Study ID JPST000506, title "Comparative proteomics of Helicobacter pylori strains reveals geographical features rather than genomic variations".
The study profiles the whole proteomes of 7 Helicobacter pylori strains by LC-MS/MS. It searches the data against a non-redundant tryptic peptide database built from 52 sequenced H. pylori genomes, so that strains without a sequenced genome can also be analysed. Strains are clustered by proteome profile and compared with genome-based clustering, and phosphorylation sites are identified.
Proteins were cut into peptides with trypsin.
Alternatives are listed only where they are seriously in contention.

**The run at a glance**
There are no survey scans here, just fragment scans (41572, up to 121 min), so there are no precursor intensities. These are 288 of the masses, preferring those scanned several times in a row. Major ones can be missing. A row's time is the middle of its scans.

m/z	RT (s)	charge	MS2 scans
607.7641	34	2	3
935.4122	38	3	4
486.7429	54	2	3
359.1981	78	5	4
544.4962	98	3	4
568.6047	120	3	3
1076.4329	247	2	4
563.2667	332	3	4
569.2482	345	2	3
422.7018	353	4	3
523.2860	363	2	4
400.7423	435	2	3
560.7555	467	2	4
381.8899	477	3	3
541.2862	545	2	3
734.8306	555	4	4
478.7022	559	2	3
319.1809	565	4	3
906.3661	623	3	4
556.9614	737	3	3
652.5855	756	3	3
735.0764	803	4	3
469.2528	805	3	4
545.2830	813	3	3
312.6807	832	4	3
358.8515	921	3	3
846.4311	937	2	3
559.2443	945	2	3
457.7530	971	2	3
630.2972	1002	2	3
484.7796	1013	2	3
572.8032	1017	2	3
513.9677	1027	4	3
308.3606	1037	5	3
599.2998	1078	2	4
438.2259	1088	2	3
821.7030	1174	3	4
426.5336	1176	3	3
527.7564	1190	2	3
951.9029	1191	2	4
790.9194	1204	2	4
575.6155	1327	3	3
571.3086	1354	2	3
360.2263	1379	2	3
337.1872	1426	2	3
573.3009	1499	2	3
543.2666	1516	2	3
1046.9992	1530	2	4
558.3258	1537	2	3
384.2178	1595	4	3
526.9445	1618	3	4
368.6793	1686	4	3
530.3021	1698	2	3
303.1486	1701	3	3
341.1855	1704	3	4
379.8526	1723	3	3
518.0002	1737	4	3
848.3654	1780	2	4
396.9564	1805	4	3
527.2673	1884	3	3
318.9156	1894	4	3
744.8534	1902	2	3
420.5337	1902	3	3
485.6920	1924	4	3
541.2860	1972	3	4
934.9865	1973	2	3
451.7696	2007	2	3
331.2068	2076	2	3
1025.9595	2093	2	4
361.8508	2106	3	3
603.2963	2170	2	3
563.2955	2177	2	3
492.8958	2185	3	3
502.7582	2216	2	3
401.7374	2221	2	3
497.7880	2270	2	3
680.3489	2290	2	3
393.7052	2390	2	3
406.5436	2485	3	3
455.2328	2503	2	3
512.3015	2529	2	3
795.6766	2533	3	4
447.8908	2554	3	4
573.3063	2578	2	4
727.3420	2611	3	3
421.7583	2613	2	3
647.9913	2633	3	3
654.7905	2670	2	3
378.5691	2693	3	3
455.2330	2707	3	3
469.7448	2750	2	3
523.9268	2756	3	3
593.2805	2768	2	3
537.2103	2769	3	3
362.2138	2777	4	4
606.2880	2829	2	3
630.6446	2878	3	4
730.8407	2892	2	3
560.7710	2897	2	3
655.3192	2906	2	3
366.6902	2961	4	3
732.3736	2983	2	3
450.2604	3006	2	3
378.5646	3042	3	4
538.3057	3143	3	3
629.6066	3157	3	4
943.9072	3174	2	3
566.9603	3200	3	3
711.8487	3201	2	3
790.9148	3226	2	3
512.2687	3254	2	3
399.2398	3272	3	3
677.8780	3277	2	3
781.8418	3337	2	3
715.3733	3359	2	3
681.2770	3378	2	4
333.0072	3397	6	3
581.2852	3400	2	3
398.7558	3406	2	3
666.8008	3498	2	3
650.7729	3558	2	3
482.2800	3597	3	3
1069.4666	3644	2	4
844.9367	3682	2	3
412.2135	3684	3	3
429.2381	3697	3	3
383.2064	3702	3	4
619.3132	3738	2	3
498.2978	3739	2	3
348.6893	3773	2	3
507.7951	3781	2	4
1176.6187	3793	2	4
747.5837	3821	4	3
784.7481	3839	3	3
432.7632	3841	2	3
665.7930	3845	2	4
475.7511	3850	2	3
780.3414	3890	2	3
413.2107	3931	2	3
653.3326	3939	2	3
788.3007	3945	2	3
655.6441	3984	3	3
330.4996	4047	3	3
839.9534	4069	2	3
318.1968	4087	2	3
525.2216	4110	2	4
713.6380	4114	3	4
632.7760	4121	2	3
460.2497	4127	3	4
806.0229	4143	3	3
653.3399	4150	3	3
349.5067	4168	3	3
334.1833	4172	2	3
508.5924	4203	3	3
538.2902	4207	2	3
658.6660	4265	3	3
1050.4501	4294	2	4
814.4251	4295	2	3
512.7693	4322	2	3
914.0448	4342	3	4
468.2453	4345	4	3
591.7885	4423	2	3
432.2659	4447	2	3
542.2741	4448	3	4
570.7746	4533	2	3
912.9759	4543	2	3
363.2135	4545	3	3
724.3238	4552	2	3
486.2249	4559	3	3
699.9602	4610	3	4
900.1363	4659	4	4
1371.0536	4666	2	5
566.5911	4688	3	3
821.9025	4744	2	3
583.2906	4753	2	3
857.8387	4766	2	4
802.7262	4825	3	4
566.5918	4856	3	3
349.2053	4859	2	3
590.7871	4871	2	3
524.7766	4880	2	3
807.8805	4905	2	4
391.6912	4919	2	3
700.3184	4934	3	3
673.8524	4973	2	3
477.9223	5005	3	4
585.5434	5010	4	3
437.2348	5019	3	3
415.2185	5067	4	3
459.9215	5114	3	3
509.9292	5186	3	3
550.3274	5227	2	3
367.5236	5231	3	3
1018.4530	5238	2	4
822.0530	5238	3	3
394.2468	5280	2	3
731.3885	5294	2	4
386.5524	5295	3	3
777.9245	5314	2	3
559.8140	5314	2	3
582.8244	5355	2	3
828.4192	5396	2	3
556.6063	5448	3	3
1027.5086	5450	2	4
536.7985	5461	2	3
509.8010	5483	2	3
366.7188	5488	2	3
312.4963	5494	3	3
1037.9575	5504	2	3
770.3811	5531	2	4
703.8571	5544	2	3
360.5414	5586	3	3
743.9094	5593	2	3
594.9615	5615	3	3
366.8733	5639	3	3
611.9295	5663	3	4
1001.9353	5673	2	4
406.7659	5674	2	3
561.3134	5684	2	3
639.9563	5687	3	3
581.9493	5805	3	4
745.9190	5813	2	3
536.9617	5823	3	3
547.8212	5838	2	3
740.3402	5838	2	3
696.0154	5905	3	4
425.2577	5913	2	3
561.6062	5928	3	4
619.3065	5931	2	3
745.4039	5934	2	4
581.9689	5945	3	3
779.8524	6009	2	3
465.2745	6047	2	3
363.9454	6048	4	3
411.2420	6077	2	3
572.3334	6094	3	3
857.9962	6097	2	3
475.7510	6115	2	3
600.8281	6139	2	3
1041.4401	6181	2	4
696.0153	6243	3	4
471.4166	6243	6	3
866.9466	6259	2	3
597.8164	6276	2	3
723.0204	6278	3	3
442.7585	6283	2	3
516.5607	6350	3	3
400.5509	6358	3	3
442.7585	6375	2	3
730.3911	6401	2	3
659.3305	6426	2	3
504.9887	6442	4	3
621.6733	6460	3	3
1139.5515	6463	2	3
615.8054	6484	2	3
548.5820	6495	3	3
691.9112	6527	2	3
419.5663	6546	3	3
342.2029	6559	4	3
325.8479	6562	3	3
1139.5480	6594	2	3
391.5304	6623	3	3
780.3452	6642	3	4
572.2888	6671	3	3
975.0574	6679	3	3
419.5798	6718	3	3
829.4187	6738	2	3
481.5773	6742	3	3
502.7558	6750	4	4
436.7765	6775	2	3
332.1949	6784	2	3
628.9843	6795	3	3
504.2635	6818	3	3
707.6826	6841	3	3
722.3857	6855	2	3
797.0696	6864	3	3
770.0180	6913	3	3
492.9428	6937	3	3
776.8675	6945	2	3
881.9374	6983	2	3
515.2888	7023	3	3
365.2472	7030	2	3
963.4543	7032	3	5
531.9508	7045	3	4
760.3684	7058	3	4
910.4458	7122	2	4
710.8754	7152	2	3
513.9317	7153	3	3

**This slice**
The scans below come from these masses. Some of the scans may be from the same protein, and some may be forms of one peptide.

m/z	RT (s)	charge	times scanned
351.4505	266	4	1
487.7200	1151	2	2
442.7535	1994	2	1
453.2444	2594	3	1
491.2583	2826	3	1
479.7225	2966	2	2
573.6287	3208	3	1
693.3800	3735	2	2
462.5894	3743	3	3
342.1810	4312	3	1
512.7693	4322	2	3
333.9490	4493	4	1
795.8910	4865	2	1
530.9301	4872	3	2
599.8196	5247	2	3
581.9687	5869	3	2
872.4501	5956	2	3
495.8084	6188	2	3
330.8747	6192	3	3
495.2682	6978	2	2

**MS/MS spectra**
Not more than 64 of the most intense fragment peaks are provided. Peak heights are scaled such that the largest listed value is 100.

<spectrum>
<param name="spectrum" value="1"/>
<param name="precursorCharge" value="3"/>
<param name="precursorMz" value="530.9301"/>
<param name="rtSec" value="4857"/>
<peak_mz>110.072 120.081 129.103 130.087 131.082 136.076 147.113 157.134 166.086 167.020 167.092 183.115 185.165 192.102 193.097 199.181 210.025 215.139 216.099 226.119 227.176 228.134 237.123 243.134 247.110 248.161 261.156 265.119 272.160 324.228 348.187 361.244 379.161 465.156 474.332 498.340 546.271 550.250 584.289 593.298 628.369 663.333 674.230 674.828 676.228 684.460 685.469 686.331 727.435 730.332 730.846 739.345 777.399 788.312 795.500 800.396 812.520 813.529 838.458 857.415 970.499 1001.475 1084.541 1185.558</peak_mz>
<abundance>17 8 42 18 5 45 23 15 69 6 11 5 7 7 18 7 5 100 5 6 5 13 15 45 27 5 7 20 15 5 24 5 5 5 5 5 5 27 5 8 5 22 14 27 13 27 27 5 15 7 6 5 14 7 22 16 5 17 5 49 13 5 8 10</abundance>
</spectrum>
Ion assignments:
147.11 y1
261.16 y2
131.08 y2(2+)
348.19 y3
550.25 y5
663.33 y6
800.40 y7
857.42 y8
970.50 y9
1084.54 y10
593.30 y11(2+)
674.83 y12(2+)
739.35 y13(2+)
243.13 b2
129.10 y1-H2O
130.09 y1-NH3
166.09 y3-NH3(2+)
584.29 y11-H2O(2+)
730.85 y13-NH3(2+)
215.14 a2
216.10 int(TN)
228.13 int(NL)
237.12 int(YT-CO)
247.11 int(YT-H2O)
265.12 int(YT)
379.16 int(YTN)
110.07 H immonium
136.08 Y immonium
Suggested sequence: IEYTNLGHLSDSNK
Confidence: confident

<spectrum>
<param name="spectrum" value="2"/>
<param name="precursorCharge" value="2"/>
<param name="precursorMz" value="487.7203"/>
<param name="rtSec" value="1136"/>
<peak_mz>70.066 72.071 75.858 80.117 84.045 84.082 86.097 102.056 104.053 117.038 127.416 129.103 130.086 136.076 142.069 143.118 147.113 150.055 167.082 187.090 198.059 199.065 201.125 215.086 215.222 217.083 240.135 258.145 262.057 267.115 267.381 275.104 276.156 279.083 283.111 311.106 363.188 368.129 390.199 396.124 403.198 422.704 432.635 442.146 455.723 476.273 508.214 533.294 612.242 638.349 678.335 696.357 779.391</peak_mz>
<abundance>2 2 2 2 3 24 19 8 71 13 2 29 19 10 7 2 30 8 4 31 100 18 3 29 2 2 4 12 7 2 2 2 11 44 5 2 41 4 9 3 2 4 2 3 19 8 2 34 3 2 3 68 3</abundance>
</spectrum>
Ion assignments:
147.11 y1
276.16 y2
363.19 y3
476.27 y4
533.29 y5
696.36 y6
279.08 b2
442.15 b3
129.10 y1-H2O
130.09 y1-NH3
258.15 y2-H2O
779.39 y7-CH4SO
215.09 b2-CH4SO
455.72 parent-CH4SO(2+)
201.13 int(IS)
217.08 int(SE)
283.11 int(M[+15.9949]Y-CO)
311.11 int(M[+15.9949]Y)
368.13 int(M[+15.9949]YG)
84.05 E-H2O immonium
84.08 K-NH3 immonium
86.10 L/I immonium
102.06 E immonium
104.05 M immonium
136.08 Y immonium
Suggested sequence: MM[+15.9949]YGISEK
Confidence: likely
Alternatives: M[+15.9949]MYGISEK [unlikely]

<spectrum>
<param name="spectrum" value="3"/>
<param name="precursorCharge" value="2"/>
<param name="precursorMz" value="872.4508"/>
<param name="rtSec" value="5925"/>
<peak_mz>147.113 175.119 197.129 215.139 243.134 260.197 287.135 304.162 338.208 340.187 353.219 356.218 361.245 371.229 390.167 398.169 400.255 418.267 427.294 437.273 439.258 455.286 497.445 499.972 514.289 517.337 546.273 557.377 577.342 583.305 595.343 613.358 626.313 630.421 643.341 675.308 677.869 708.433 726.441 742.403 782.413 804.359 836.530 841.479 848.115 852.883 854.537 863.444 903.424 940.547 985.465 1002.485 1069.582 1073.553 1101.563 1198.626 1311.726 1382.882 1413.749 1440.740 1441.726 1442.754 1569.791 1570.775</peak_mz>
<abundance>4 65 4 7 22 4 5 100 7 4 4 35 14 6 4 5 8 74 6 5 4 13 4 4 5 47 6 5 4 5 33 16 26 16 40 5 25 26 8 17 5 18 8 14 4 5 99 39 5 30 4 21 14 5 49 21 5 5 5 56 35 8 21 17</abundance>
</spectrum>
Ion assignments:
175.12 y1
304.16 y2
643.34 y5
742.40 y6
841.48 y7
940.55 y8
1069.58 y9
677.87 y11(2+)
390.17 b3
546.27 b4
675.31 b5
804.36 b6
903.42 b7
1002.49 b8
1101.56 b9
1198.63 b10
1440.74 b12
1569.79 b13
287.14 y2-NH3
626.31 y5-NH3
782.41 y13-NH3(2+)
985.47 b8-NH3
863.44 parent-H2O(2+)
197.13 int(VP)
215.14 int(IE-CO)
243.13 int(IE)
340.19 int(PIE)
439.26 int(VPIE)
Suggested sequence: YPEREEVVVPIEER
Confidence: confident

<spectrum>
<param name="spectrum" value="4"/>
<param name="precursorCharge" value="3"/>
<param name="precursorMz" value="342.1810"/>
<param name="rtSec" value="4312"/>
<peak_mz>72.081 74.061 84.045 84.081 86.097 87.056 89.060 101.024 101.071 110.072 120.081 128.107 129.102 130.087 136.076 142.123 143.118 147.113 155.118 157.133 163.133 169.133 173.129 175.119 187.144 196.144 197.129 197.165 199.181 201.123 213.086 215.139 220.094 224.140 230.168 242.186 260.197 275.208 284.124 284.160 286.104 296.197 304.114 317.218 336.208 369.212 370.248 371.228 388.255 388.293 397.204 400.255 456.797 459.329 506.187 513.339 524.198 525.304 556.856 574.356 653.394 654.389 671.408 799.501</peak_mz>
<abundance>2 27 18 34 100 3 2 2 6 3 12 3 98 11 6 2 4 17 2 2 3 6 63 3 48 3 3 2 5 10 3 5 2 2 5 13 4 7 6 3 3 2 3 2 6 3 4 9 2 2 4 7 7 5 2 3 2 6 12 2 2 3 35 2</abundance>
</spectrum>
Ion assignments:
147.11 y1
74.06 y1(2+)
260.20 y2
388.26 y3
304.11 b3
524.20 b5
129.10 y1-H2O
130.09 y1-NH3
242.19 y2-H2O
371.23 y3-NH3
286.10 b3-H2O
506.19 b5-H2O
84.05 Q-NH3 immonium
84.08 K-NH3 immonium
86.10 L/I immonium
101.07 Q immonium
136.08 Y immonium
Suggested sequence: TSDYGLQLK
Confidence: confident

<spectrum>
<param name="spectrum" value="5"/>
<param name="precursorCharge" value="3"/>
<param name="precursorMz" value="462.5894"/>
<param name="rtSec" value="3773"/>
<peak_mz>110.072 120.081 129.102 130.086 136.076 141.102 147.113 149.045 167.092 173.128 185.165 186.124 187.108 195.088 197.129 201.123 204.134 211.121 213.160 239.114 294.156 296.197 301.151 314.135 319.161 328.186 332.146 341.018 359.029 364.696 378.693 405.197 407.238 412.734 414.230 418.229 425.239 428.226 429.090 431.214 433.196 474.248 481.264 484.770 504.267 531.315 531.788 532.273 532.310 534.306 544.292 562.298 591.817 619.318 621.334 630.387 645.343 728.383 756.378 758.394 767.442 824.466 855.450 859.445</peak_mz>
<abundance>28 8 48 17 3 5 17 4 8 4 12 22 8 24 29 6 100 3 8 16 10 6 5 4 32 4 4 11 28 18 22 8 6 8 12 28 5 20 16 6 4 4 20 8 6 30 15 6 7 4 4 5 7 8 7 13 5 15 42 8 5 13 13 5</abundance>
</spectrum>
Ion assignments:
147.11 y1
204.13 y2
319.16 y3
418.23 y4
531.32 y5
630.39 y6
767.44 y7
824.47 y8
412.73 y8(2+)
481.26 y9(2+)
531.79 y10(2+)
425.24 b4
562.30 b5
619.32 b6
756.38 b7
378.69 b7(2+)
855.45 b8
428.23 b8(2+)
484.77 b9(2+)
534.31 b10(2+)
591.82 b11(2+)
129.10 y1-H2O
130.09 y1-NH3
186.12 y2-H2O
187.11 y2-NH3
301.15 y3-H2O
544.29 b5-H2O
197.13 a2
296.20 a3
728.38 a7
167.09 int(HG-CO)
173.13 int(VT-CO)
185.17 int(LV-CO)
195.09 int(HG)
201.12 int(VT)
213.16 int(LV)
239.11 int(TH)
294.16 int(GHV)
328.19 int(LVD)
332.15 int(HGH)
407.24 int(GHVL)
431.21 int(HGHV)
433.20 int(THGH)
110.07 H immonium
Suggested sequence: [-17.0265]-QLVTHGHVLVDGK
Confidence: confident

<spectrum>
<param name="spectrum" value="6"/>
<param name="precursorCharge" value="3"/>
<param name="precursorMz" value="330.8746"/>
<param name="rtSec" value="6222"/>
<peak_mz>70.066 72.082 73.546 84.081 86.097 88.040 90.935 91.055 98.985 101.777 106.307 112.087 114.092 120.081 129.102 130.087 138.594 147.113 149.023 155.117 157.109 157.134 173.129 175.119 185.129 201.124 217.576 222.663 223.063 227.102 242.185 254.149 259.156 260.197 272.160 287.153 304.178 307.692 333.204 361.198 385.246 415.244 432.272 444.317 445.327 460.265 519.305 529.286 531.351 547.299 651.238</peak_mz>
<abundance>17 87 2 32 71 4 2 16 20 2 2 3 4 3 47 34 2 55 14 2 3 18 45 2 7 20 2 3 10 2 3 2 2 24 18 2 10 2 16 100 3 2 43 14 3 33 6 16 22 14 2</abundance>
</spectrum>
Ion assignments:
147.11 y1
260.20 y2
444.32 y4
222.66 y4(2+)
531.35 y5
304.18 b2
361.20 b3
460.27 b4
547.30 b5
129.10 y1-H2O
130.09 y1-NH3
242.19 y2-H2O
287.15 b2-NH3
529.29 b5-H2O
333.20 a3
432.27 a4
519.31 a5
157.13 int(LA-CO)
173.13 int(SL-CO)
185.13 int(LA)
201.12 int(SL)
254.15 int(SLA-H2O)
272.16 int(SLA)
385.25 int(SLAL)
72.08 V immonium
84.08 K-NH3 immonium
86.10 L/I immonium
112.09 R-NH3 immonium
120.08 F immonium
Suggested sequence: RFGVSLALK
Confidence: confident

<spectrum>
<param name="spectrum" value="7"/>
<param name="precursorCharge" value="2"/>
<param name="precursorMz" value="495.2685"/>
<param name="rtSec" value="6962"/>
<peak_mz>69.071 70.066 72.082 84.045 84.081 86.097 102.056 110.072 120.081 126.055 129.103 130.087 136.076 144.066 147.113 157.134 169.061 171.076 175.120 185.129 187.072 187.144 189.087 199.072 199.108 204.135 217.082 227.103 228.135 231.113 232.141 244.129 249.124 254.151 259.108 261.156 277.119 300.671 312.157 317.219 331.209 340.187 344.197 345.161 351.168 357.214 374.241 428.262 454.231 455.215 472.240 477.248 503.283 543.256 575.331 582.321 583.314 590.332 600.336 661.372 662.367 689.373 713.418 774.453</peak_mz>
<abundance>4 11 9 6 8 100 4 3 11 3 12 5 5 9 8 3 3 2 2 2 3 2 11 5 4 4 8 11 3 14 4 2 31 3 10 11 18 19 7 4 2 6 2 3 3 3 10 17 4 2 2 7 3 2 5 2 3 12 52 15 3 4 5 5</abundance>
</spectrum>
Ion assignments:
147.11 y1
261.16 y2
374.24 y3
503.28 y4
600.34 y5
300.67 y5(2+)
713.42 y6
357.21 y6(2+)
277.12 b2
129.10 y1-H2O
130.09 y1-NH3
244.13 y2-NH3
582.32 y5-H2O
583.31 y5-NH3
259.11 b2-H2O
102.06 a1
249.12 a2
199.11 int(PE-CO)
227.10 int(PE)
228.14 int(LN)
340.19 int(IPE)
454.23 int(PELN)
70.07 P immonium
84.05 E-H2O immonium
84.08 K-NH3 immonium
86.10 L/I immonium
120.08 F immonium
Suggested sequence: EFIPELNK
Confidence: confident
Likely co-fragmented peptide: DTLAIC[+57.0215]LGK/2 at m/z 495.77, with y2 204.14, b2 217.08, y3 317.22, y4 477.25, y5 590.33, y6 661.37, y7 774.45

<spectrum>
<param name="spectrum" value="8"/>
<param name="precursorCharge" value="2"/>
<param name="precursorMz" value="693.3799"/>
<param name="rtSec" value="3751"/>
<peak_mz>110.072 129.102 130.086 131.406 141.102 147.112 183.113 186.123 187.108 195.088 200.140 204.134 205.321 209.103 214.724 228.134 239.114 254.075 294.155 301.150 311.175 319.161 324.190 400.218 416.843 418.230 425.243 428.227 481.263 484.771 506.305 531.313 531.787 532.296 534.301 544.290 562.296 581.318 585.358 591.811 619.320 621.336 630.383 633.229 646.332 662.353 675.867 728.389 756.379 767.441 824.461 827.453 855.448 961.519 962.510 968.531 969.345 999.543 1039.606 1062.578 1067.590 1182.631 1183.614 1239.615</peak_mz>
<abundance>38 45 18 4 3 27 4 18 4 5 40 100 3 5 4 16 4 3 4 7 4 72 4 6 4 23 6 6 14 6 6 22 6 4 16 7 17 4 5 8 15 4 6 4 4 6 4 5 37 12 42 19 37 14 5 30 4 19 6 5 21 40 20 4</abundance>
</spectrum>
Same neutral mass as scan 5, at another charge and at about the same time. Recurring here: that scan's y3, y4, y5, y6, y7, y8, y9(2+) and y10(2+).
Ion assignments:
147.11 y1
204.13 y2
319.16 y3
418.23 y4
531.31 y5
630.38 y6
767.44 y7
824.46 y8
961.52 y9
481.26 y9(2+)
1062.58 y10
531.79 y10(2+)
581.32 y11(2+)
324.19 b3
425.24 b4
562.30 b5
619.32 b6
756.38 b7
855.45 b8
428.23 b8(2+)
968.53 b9
484.77 b9(2+)
1067.59 b10
534.30 b10(2+)
1182.63 b11
591.81 b11(2+)
129.10 y1-H2O
130.09 y1-NH3
186.12 y2-H2O
187.11 y2-NH3
301.15 y3-H2O
400.22 y4-H2O
544.29 b5-H2O
827.45 a8
1039.61 a10
195.09 int(HG)
239.11 int(TH)
294.16 int(GHV)
110.07 H immonium
Suggested sequence: [-17.0265]-QLVTHGHVLVDGK
Confidence: confident

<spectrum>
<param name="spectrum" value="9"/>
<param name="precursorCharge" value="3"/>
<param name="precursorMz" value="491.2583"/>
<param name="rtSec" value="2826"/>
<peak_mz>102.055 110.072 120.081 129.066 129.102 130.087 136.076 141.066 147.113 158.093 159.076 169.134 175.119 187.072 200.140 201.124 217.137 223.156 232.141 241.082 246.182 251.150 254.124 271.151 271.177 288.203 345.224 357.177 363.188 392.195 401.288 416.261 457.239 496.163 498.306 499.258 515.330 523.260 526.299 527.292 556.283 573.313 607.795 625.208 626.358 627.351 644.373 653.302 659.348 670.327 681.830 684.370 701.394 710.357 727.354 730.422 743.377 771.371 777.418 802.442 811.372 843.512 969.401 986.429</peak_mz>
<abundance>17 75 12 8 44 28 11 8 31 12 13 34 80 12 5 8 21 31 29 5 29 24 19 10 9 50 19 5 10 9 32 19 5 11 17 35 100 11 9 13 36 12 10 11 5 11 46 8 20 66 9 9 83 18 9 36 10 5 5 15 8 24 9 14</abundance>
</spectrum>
Ion assignments:
175.12 y1
288.20 y2
401.29 y3
515.33 y4
644.37 y5
701.39 y6
802.44 y7
271.15 b2
499.26 b4
556.28 b5
670.33 b6
771.37 b7
158.09 y1-NH3
271.18 y2-NH3
498.31 y4-NH3
626.36 y5-H2O
627.35 y5-NH3
684.37 y6-NH3
254.12 b2-NH3
653.30 b6-NH3
811.37 b8-NH3
743.38 a7
141.07 int(TG-H2O)
159.08 int(TG)
187.07 int(GE)
357.18 int(ENL)
102.06 E immonium
Suggested sequence: NRLDGNTGENLIR
Confidence: confident

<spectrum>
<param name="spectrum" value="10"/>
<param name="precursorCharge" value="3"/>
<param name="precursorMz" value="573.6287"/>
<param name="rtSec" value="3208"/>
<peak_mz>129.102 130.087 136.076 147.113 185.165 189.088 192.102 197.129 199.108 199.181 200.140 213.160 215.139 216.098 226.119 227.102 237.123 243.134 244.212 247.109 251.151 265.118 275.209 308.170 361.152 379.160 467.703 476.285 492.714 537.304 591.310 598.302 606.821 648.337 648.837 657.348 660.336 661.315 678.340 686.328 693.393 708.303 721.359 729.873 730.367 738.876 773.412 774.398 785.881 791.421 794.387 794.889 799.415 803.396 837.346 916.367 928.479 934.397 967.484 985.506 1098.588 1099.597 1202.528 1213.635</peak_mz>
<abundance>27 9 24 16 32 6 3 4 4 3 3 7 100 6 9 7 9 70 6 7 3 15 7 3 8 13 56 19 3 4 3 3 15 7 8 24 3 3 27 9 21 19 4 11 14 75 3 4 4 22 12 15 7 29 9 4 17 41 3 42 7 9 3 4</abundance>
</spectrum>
Against scan 1, the neutral mass is about 128.10 Da heavier. The peaks in common include that scan's b2 and y1. Shifted by that mass: that scan's y3 to 476.29 (y4 here), y5 to 678.34 (y6 here), y6 to 791.42 (y7 here), y7 to 928.48 (y8 here), y8 to 985.51 (y9 here).
Ion assignments:
147.11 y1
275.21 y2
476.29 y4
591.31 y5
678.34 y6
791.42 y7
928.48 y8
985.51 y9
1098.59 y10
606.82 y11(2+)
657.35 y12(2+)
738.88 y13(2+)
803.40 y14(2+)
243.13 b2
129.10 y1-H2O
130.09 y1-NH3
660.34 y6-H2O
661.32 y6-NH3
773.41 y7-H2O
774.40 y7-NH3
598.30 y11-NH3(2+)
648.34 y12-H2O(2+)
648.84 y12-NH3(2+)
729.87 y13-H2O(2+)
730.37 y13-NH3(2+)
794.39 y14-H2O(2+)
794.89 y14-NH3(2+)
215.14 a2
216.10 int(TN)
237.12 int(YT-CO)
247.11 int(YT-H2O)
251.15 int(HL)
265.12 int(YT)
308.17 int(LGH)
361.15 int(YTN-H2O)
379.16 int(YTN)
136.08 Y immonium
1099.60 y10 13C
Suggested sequence: IEYTNLGHLSDSNKK
Confidence: confident

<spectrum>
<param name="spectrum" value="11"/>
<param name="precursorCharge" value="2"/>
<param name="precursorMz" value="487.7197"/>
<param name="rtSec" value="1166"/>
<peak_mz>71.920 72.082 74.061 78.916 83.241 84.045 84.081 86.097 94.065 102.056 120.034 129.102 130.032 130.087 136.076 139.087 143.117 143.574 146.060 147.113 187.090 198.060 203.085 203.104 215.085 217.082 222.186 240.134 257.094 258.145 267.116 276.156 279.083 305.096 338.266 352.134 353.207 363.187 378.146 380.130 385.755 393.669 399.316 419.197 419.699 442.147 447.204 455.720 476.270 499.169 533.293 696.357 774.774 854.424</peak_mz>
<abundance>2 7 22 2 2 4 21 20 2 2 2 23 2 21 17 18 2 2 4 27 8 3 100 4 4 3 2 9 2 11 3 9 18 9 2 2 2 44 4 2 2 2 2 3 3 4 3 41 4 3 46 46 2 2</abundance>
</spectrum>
Ion assignments:
147.11 y1
276.16 y2
363.19 y3
476.27 y4
533.29 y5
696.36 y6
279.08 b2
442.15 b3
499.17 b4
129.10 y1-H2O
130.09 y1-NH3
258.15 y2-H2O
215.09 b2-CH4SO
378.15 b3-CH4SO
455.72 parent-CH4SO(2+)
217.08 int(SE)
352.13 int(MYG)
84.05 E-H2O immonium
84.08 K-NH3 immonium
86.10 L/I immonium
102.06 E immonium
136.08 Y immonium
Suggested sequence: M[+15.9949]MYGISEK
Confidence: likely
Alternatives: MM[+15.9949]YGISEK [unlikely]

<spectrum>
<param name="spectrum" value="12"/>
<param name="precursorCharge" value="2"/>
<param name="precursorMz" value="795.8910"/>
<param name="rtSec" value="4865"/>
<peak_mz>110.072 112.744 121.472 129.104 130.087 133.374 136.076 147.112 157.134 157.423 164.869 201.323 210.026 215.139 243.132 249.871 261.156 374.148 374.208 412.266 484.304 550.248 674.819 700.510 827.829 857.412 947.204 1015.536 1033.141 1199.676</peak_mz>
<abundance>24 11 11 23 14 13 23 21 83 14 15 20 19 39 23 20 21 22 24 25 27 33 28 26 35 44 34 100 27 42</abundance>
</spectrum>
Same neutral mass as scan 1, at another charge and at about the same time. Shared peaks include scan 1's b2, y1, y2, y5, y8 and y12(2+).
Ion assignments:
147.11 y1
261.16 y2
550.25 y5
857.41 y8
674.82 y12(2+)
243.13 b2
129.10 y1-H2O
130.09 y1-NH3
215.14 a2
110.07 H immonium
136.08 Y immonium
Suggested sequence: IEYTNLGHLSDSNK
Confidence: probable

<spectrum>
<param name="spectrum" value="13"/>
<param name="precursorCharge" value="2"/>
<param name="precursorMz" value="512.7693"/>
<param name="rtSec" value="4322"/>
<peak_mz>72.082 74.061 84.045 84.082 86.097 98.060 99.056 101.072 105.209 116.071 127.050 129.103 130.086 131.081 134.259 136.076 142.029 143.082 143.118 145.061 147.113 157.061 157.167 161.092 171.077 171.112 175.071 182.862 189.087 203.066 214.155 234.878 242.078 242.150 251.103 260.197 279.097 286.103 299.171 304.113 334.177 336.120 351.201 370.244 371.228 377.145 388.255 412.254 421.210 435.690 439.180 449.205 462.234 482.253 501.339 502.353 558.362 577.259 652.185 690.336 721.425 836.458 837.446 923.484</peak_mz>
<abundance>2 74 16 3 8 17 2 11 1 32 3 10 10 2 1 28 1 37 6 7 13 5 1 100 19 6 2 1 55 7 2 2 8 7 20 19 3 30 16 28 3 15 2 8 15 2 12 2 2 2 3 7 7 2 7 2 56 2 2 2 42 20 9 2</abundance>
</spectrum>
Same neutral mass as scan 4, in a different charge state and at about the same time. Recurring here: that scan's b3, y1, y2 and y3.
Ion assignments:
147.11 y1
260.20 y2
388.26 y3
501.34 y4
558.36 y5
721.43 y6
836.46 y7
923.48 y8
189.09 b2
304.11 b3
129.10 y1-H2O
130.09 y1-NH3
370.24 y3-H2O
371.23 y3-NH3
171.08 b2-H2O
286.10 b3-H2O
74.06 a1
161.09 a2
143.12 int(GL-CO)
171.11 int(GL)
175.07 int(SD-CO)
203.07 int(SD)
214.16 int(LQ-CO)
242.15 int(LQ)
251.10 int(DY-CO)
279.10 int(DY)
299.17 int(GLQ)
334.18 int(YGL)
336.12 int(DYG)
412.25 int(GLQL)
449.21 int(DYGL)
462.23 int(YGLQ)
84.05 Q-NH3 immonium
84.08 K-NH3 immonium
86.10 L/I immonium
101.07 Q immonium
136.08 Y immonium
Suggested sequence: TSDYGLQLK
Confidence: confident

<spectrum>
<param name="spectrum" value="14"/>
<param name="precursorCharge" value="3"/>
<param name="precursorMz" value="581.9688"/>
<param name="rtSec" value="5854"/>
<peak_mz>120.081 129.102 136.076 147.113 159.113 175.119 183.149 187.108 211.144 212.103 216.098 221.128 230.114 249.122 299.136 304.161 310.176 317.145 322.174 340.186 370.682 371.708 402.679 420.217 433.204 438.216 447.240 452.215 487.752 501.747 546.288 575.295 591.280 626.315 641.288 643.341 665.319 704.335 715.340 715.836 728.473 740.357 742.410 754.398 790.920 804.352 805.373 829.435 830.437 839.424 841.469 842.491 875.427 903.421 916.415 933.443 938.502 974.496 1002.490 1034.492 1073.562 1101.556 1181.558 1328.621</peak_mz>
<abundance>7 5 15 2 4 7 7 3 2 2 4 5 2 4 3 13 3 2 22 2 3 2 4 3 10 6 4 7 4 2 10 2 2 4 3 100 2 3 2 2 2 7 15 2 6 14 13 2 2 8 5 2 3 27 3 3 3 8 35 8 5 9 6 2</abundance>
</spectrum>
Same neutral mass as scan 3, in a different charge state. Recurring here: that scan's b6, b7, b8, b9, y1, y2, y5 and y6.
Ion assignments:
175.12 y1
304.16 y2
433.20 y3
546.29 y4
643.34 y5
322.17 y5(2+)
742.41 y6
371.71 y6(2+)
790.92 y13(2+)
804.35 b6
402.68 b6(2+)
903.42 b7
452.22 b7(2+)
1002.49 b8
501.75 b8(2+)
1101.56 b9
626.32 y5-NH3
875.43 a7
974.50 a8
1073.56 a9
183.15 int(PI-CO)
211.14 int(PI)
340.19 int(PIE)
641.29 int(PEREE)
740.36 int(PEREEV)
136.08 Y immonium
Suggested sequence: YPEREEVVVPIEER
Confidence: confident
Likely co-fragmented peptide: VSQTFFTQTEQHYK/3 at m/z 581.95, with y1 147.11, b2 187.11, y2 310.18, y4 575.30, y5 704.34, y7 933.44, y8 1034.49, y9 1181.56, y10 1328.62

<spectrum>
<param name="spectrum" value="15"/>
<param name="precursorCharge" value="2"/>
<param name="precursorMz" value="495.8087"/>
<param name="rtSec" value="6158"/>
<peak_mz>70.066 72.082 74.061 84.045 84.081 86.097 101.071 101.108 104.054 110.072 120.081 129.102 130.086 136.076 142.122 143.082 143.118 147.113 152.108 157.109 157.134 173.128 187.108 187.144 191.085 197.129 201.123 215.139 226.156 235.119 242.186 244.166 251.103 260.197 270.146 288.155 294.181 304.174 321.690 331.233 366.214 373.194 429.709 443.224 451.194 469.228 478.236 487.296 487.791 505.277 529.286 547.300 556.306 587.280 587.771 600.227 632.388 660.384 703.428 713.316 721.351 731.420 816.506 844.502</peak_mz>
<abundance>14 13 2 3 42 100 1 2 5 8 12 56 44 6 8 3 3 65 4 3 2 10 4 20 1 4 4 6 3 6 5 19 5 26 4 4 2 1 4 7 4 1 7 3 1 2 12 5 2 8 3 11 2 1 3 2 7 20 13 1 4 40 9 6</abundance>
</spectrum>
Same neutral mass as scan 6, in a different charge state. Recurring here: scan 6's b2, b5, y1 and y2.
Ion assignments:
147.11 y1
260.20 y2
331.23 y3
304.17 b2
547.30 b5
660.38 b6
731.42 b7
366.21 b7(2+)
844.50 b8
129.10 y1-H2O
130.09 y1-NH3
242.19 y2-H2O
816.51 y8-H2O
529.29 b5-H2O
321.69 b6-H2O(2+)
632.39 a6
703.43 a7
487.30 parent-NH3(2+)
173.13 int(SL-CO)
187.11 int(VS)
201.12 int(SL)
72.08 V immonium
84.08 K-NH3 immonium
86.10 L/I immonium
101.11 K immonium
120.08 F immonium
Suggested sequence: RFGVSLALK
Confidence: confident

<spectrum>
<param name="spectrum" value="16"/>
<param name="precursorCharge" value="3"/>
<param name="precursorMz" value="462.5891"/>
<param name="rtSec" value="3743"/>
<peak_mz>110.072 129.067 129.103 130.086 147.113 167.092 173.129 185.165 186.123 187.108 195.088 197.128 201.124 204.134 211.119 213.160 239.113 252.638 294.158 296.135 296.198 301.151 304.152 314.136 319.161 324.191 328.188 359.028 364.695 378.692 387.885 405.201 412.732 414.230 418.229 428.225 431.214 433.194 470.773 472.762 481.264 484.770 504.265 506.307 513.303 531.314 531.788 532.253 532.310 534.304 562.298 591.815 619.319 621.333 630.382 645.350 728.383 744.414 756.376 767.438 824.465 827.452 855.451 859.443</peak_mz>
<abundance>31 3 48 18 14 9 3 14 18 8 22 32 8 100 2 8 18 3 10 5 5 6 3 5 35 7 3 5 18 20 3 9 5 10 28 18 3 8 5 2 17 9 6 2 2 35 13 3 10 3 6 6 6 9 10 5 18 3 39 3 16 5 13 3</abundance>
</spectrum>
Same neutral mass as scan 8, at another charge and at about the same time. The peaks in common include that scan's y3, y4, y5, y6, y7, y8, y9(2+) and y10(2+).
Ion assignments:
147.11 y1
204.13 y2
319.16 y3
418.23 y4
531.31 y5
630.38 y6
767.44 y7
824.47 y8
412.73 y8(2+)
481.26 y9(2+)
531.79 y10(2+)
387.89 y11(3+)
324.19 b3
562.30 b5
619.32 b6
756.38 b7
378.69 b7(2+)
855.45 b8
428.23 b8(2+)
484.77 b9(2+)
534.30 b10(2+)
591.82 b11(2+)
129.10 y1-H2O
130.09 y1-NH3
186.12 y2-H2O
187.11 y2-NH3
301.15 y3-H2O
513.30 y5-H2O
197.13 a2
296.20 a3
728.38 a7
827.45 a8
167.09 int(HG-CO)
173.13 int(VT-CO)
185.17 int(LV-CO)
195.09 int(HG)
201.12 int(VT)
211.12 int(TH-CO)
213.16 int(LV)
239.11 int(TH)
294.16 int(GHV)
296.14 int(THG)
328.19 int(LVD)
431.21 int(HGHV)
433.19 int(THGH)
110.07 H immonium
Suggested sequence: [-17.0265]-QLVTHGHVLVDGK
Confidence: confident

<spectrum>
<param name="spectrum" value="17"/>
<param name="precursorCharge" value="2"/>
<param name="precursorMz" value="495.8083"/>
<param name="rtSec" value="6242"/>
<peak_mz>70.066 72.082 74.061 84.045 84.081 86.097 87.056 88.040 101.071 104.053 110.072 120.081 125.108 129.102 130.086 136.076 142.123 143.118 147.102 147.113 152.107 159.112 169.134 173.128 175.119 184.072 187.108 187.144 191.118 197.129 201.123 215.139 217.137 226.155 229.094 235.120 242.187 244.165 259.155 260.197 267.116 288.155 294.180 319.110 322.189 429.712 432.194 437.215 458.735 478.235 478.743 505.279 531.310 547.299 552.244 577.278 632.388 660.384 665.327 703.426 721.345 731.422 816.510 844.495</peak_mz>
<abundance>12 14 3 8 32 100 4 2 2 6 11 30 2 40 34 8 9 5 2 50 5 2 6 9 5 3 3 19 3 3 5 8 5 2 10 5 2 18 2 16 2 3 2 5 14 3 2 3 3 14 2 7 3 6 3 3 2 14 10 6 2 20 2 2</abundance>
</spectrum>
Same neutral mass as scan 6, in a different charge state and at about the same time. Recurring here: scan 6's b5, y1 and y2.
Ion assignments:
147.11 y1
260.20 y2
547.30 b5
660.38 b6
731.42 b7
129.10 y1-H2O
130.09 y1-NH3
242.19 y2-H2O
632.39 a6
703.43 a7
159.11 int(VS-CO)
173.13 int(SL-CO)
187.11 int(VS)
201.12 int(SL)
72.08 V immonium
84.08 K-NH3 immonium
86.10 L/I immonium
120.08 F immonium
Suggested sequence: RFGVSLALK
Confidence: probable

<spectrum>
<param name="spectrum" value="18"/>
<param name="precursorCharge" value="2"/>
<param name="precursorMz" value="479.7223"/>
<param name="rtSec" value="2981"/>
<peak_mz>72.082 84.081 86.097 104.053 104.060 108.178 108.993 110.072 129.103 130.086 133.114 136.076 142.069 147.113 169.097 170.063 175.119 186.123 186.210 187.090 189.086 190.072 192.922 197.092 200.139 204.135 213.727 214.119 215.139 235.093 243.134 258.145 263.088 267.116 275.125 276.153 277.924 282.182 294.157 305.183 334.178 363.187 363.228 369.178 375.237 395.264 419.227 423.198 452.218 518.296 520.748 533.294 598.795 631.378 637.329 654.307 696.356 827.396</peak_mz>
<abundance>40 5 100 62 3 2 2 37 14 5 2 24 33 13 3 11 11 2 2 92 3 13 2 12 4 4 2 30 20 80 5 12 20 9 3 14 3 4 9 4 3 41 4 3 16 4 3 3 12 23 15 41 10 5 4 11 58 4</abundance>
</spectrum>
Ion assignments:
147.11 y1
276.15 y2
363.19 y3
533.29 y5
696.36 y6
827.40 y7
263.09 b2
129.10 y1-H2O
130.09 y1-NH3
258.15 y2-H2O
235.09 a2
334.18 int(YGI)
84.08 K-NH3 immonium
86.10 L/I immonium
104.05 M immonium
136.08 Y immonium
Suggested sequence: MMYGISEK
Confidence: confident
Likely co-fragmented peptide: VNLIVNTGK/2 at m/z 479.29, with y2 204.14, b2 214.12, y3 305.18, y4 419.23, y5 518.30, y6 631.38

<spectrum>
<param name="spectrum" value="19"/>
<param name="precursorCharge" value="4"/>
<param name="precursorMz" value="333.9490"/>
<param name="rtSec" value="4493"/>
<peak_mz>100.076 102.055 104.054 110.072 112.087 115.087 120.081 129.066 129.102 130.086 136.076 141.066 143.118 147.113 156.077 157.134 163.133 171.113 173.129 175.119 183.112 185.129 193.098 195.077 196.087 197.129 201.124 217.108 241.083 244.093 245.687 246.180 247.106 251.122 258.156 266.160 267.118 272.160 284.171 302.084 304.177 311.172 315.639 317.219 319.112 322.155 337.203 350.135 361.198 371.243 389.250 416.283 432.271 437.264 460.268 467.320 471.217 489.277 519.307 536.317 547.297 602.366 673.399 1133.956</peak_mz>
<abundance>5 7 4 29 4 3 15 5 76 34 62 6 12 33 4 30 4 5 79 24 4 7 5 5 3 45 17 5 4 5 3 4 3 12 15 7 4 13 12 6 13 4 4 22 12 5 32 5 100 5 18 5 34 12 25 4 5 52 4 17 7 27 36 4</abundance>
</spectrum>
Against scan 15, the neutral mass is about 342.16 Da heavier. Shared peaks include scan 15's b2 and b5. Shifted by that mass: scan 15's y1 to 489.28 (y4 here), y2 to 602.37 (y5 here), y3 to 673.40 (y6 here).
Ion assignments:
175.12 y1
489.28 y4
602.37 y5
673.40 y6
337.20 y6(2+)
437.26 y8(2+)
258.16 y10(4+)
304.18 b2
361.20 b3
460.27 b4
547.30 b5
432.27 a4
519.31 a5
272.16 int(SLA)
102.06 E immonium
112.09 R-NH3 immonium
120.08 F immonium
Suggested sequence: RFGVSLALKGER
Confidence: confident

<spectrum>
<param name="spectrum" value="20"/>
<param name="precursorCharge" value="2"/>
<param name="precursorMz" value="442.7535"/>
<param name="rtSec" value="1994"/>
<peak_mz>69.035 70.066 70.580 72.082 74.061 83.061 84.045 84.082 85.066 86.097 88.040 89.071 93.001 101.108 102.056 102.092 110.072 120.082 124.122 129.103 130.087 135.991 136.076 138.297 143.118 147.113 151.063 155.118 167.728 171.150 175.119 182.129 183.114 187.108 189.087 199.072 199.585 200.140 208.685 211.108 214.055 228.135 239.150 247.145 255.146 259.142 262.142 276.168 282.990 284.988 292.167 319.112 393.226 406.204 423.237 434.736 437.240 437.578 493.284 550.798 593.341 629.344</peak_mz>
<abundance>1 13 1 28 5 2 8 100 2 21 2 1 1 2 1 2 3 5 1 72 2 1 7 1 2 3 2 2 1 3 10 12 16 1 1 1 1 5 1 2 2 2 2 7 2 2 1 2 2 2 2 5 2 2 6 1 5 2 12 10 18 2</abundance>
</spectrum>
Ion assignments:
175.12 y1
276.17 y2
423.24 y3
593.34 y5
292.17 b2
259.14 y2-NH3
406.20 y3-NH3
101.11 a1
74.06 T immonium
84.08 K-NH3 immonium
86.10 L/I immonium
120.08 F immonium
136.08 Y immonium
Suggested sequence: KYGIFTR
Confidence: probable

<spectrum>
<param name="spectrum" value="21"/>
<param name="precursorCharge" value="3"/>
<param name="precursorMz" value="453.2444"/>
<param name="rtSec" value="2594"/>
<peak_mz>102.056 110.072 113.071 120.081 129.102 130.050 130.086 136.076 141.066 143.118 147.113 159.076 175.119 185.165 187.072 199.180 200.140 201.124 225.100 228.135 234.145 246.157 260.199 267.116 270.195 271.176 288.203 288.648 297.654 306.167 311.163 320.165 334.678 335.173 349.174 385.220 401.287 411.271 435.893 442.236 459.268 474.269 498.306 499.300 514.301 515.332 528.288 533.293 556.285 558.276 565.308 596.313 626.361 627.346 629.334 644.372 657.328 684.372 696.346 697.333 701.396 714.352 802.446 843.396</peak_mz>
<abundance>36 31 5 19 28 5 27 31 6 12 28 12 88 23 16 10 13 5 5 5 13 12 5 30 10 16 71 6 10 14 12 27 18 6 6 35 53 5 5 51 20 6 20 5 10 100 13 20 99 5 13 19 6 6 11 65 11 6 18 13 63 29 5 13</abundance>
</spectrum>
Against scan 9, the neutral mass is about 114.04 Da lighter. The peaks in common include scan 9's y1, y2, y3, y4, y5, y6 and y7. Moved by the same mass: scan 9's b4 to 385.22 (b3 here), b5 to 442.24 (b4 here), b6 to 556.29 (b5 here), b7 to 657.33 (b6 here).
Ion assignments:
175.12 y1
288.20 y2
401.29 y3
515.33 y4
644.37 y5
701.40 y6
802.45 y7
270.20 b2
385.22 b3
442.24 b4
556.29 b5
657.33 b6
714.35 b7
843.40 b8
271.18 y2-NH3
498.31 y4-NH3
626.36 y5-H2O
627.35 y5-NH3
684.37 y6-NH3
320.17 b6-H2O(2+)
696.35 b7-H2O
697.33 b7-NH3
528.29 a5
629.33 a6
141.07 int(TG-H2O)
159.08 int(TG)
187.07 int(GE)
200.14 int(NL-CO)
228.14 int(NL)
102.06 E immonium
Suggested sequence: RLDGNTGENLIR
Confidence: confident

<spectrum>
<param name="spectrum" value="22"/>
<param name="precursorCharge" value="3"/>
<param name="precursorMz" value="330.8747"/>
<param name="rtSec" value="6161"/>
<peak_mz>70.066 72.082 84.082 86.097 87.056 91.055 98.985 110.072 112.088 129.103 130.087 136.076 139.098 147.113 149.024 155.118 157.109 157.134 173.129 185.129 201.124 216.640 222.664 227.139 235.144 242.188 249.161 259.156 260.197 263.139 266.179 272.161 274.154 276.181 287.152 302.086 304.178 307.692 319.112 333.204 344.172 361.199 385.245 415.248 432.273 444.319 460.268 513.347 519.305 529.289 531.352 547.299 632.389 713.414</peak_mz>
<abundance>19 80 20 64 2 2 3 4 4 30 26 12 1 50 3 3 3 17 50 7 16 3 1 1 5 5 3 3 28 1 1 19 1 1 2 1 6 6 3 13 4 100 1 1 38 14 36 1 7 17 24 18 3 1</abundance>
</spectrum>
Same neutral mass as scan 17, at another charge. Shared peaks include that scan's b5, y1 and y2.
Ion assignments:
147.11 y1
260.20 y2
444.32 y4
222.66 y4(2+)
531.35 y5
266.18 y5(2+)
304.18 b2
361.20 b3
460.27 b4
547.30 b5
274.15 b5(2+)
129.10 y1-H2O
130.09 y1-NH3
242.19 y2-H2O
287.15 b2-NH3
344.17 b3-NH3
529.29 b5-H2O
713.41 b7-H2O
276.18 a2
333.20 a3
432.27 a4
519.31 a5
157.13 int(LA-CO)
173.13 int(SL-CO)
185.13 int(LA)
201.12 int(SL)
272.16 int(SLA)
385.25 int(SLAL)
72.08 V immonium
84.08 K-NH3 immonium
86.10 L/I immonium
112.09 R-NH3 immonium
Suggested sequence: RFGVSLALK
Confidence: confident

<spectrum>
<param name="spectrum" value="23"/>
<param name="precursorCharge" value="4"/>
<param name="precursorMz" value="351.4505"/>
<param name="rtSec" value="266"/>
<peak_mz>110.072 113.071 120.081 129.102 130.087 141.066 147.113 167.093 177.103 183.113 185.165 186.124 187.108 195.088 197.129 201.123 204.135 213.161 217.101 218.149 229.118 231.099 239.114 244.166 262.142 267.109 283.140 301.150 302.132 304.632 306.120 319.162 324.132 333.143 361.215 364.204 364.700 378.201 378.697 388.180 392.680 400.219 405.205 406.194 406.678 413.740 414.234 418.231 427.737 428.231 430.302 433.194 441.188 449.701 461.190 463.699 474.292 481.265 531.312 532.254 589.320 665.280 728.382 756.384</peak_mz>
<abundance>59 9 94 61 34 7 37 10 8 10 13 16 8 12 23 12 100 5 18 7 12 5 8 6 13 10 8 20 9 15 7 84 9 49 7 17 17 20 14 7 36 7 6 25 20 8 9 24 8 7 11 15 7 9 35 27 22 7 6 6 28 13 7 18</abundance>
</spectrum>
Relative to scan 5, the neutral mass is about 17.03 Da heavier. Shared peaks include that scan's y1, y2, y3, y4, y5 and y9(2+).
Ion assignments:
147.11 y1
204.14 y2
319.16 y3
418.23 y4
531.31 y5
481.27 y9(2+)
129.10 y1-H2O
130.09 y1-NH3
186.12 y2-H2O
187.11 y2-NH3
301.15 y3-H2O
302.13 y3-NH3
400.22 y4-H2O
756.38 b7-NH3
378.20 b7-H2O(2+)
378.70 b7-NH3(2+)
427.74 b8-H2O(2+)
428.23 b8-NH3(2+)
433.19 int(THGH)
110.07 H immonium
Suggested sequence: QLVTHGHVLVDGK
Confidence: confident

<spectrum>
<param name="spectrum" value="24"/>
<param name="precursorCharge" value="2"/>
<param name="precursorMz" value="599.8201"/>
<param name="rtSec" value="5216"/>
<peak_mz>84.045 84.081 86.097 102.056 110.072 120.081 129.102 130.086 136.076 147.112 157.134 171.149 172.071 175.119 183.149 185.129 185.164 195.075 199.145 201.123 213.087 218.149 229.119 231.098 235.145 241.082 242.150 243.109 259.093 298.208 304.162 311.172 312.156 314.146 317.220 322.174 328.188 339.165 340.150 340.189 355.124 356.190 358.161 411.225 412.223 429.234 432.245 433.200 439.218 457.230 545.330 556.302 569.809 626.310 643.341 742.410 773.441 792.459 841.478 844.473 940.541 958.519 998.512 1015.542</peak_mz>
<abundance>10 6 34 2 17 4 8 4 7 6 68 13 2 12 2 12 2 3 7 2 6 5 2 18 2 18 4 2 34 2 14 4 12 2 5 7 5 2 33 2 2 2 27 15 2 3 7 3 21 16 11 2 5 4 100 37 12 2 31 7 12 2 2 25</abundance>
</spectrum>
Against scan 14, the neutral mass is about 545.26 Da lighter. The peaks in common include that scan's y1, y2, y3, y5, y5(2+) and y6. Moved by the same mass: that scan's b6 to 259.09 (b2 here), b7 to 358.16 (b3 here), b8 to 457.23 (b4 here), b9 to 556.30 (b5 here).
Ion assignments:
175.12 y1
304.16 y2
433.20 y3
643.34 y5
322.17 y5(2+)
742.41 y6
841.48 y7
940.54 y8
259.09 b2
358.16 b3
457.23 b4
556.30 b5
626.31 y5-NH3
241.08 b2-H2O
340.15 b3-H2O
439.22 b4-H2O
102.06 a1
231.10 a2
429.23 a4
171.15 int(VV-CO)
199.15 int(VV)
201.12 int(EV-CO)
229.12 int(EV)
328.19 int(EVV)
340.19 int(PIE)
84.05 E-H2O immonium
86.10 L/I immonium
Suggested sequence: EEVVVPIEER
Confidence: confident
Likely co-fragmented peptide: AIGNAEVIDVAK/2 at m/z 600.34, with y1 147.11, b2 185.13, y2 218.15, b3 242.15, y3 317.22, b4 356.19, y4 432.25, y5 545.33, y7 773.44, y8 844.47, y9 958.52, y10 1015.54

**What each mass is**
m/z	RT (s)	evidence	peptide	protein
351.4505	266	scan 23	QLVTHGHVLVDGK	rpsD
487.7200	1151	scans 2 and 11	MM[+15.9949]YGISEK (site uncertain)	rpsD
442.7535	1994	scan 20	KYGIFTR	rpsD
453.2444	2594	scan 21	RLDGNTGENLIR	rpsD
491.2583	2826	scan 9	NRLDGNTGENLIR	rpsD
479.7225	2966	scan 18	MMYGISEK	rpsD
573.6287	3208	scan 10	IEYTNLGHLSDSNKK	flgH
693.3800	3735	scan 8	[-17.0265]-QLVTHGHVLVDGK	rpsD
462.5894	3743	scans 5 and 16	[-17.0265]-QLVTHGHVLVDGK	rpsD
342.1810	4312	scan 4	TSDYGLQLK	rpsD
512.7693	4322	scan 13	TSDYGLQLK	rpsD
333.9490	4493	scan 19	RFGVSLALKGER	rpsD
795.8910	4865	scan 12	IEYTNLGHLSDSNK	flgH
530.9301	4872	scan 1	IEYTNLGHLSDSNK	flgH
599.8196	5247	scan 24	EEVVVPIEER	rpsD
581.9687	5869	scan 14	YPEREEVVVPIEER	rpsD
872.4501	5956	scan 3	YPEREEVVVPIEER	rpsD
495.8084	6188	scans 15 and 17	RFGVSLALK	rpsD
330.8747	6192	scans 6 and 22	RFGVSLALK	rpsD
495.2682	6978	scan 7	EFIPELNK	flgH

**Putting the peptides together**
- Scans 1, 7, 10 and 12: 3 peptides of Flagellar L-ring protein (flgH, O25092). These scans cover residues 41-48 and 210-224 of its 237 residues.
- Scans 2, 3, 4, 5, 6, 8, 9, 11, 13, 14, 15, 16, 17, 18, 19, 20, 21, 22, 23 and 24: 10 peptides of Small ribosomal subunit protein uS4 (rpsD, Q9ZJT4). These scans cover residues 14-25, 50-58, 65-72, 82-94, 118-130 and 180-200 of its 208 residues.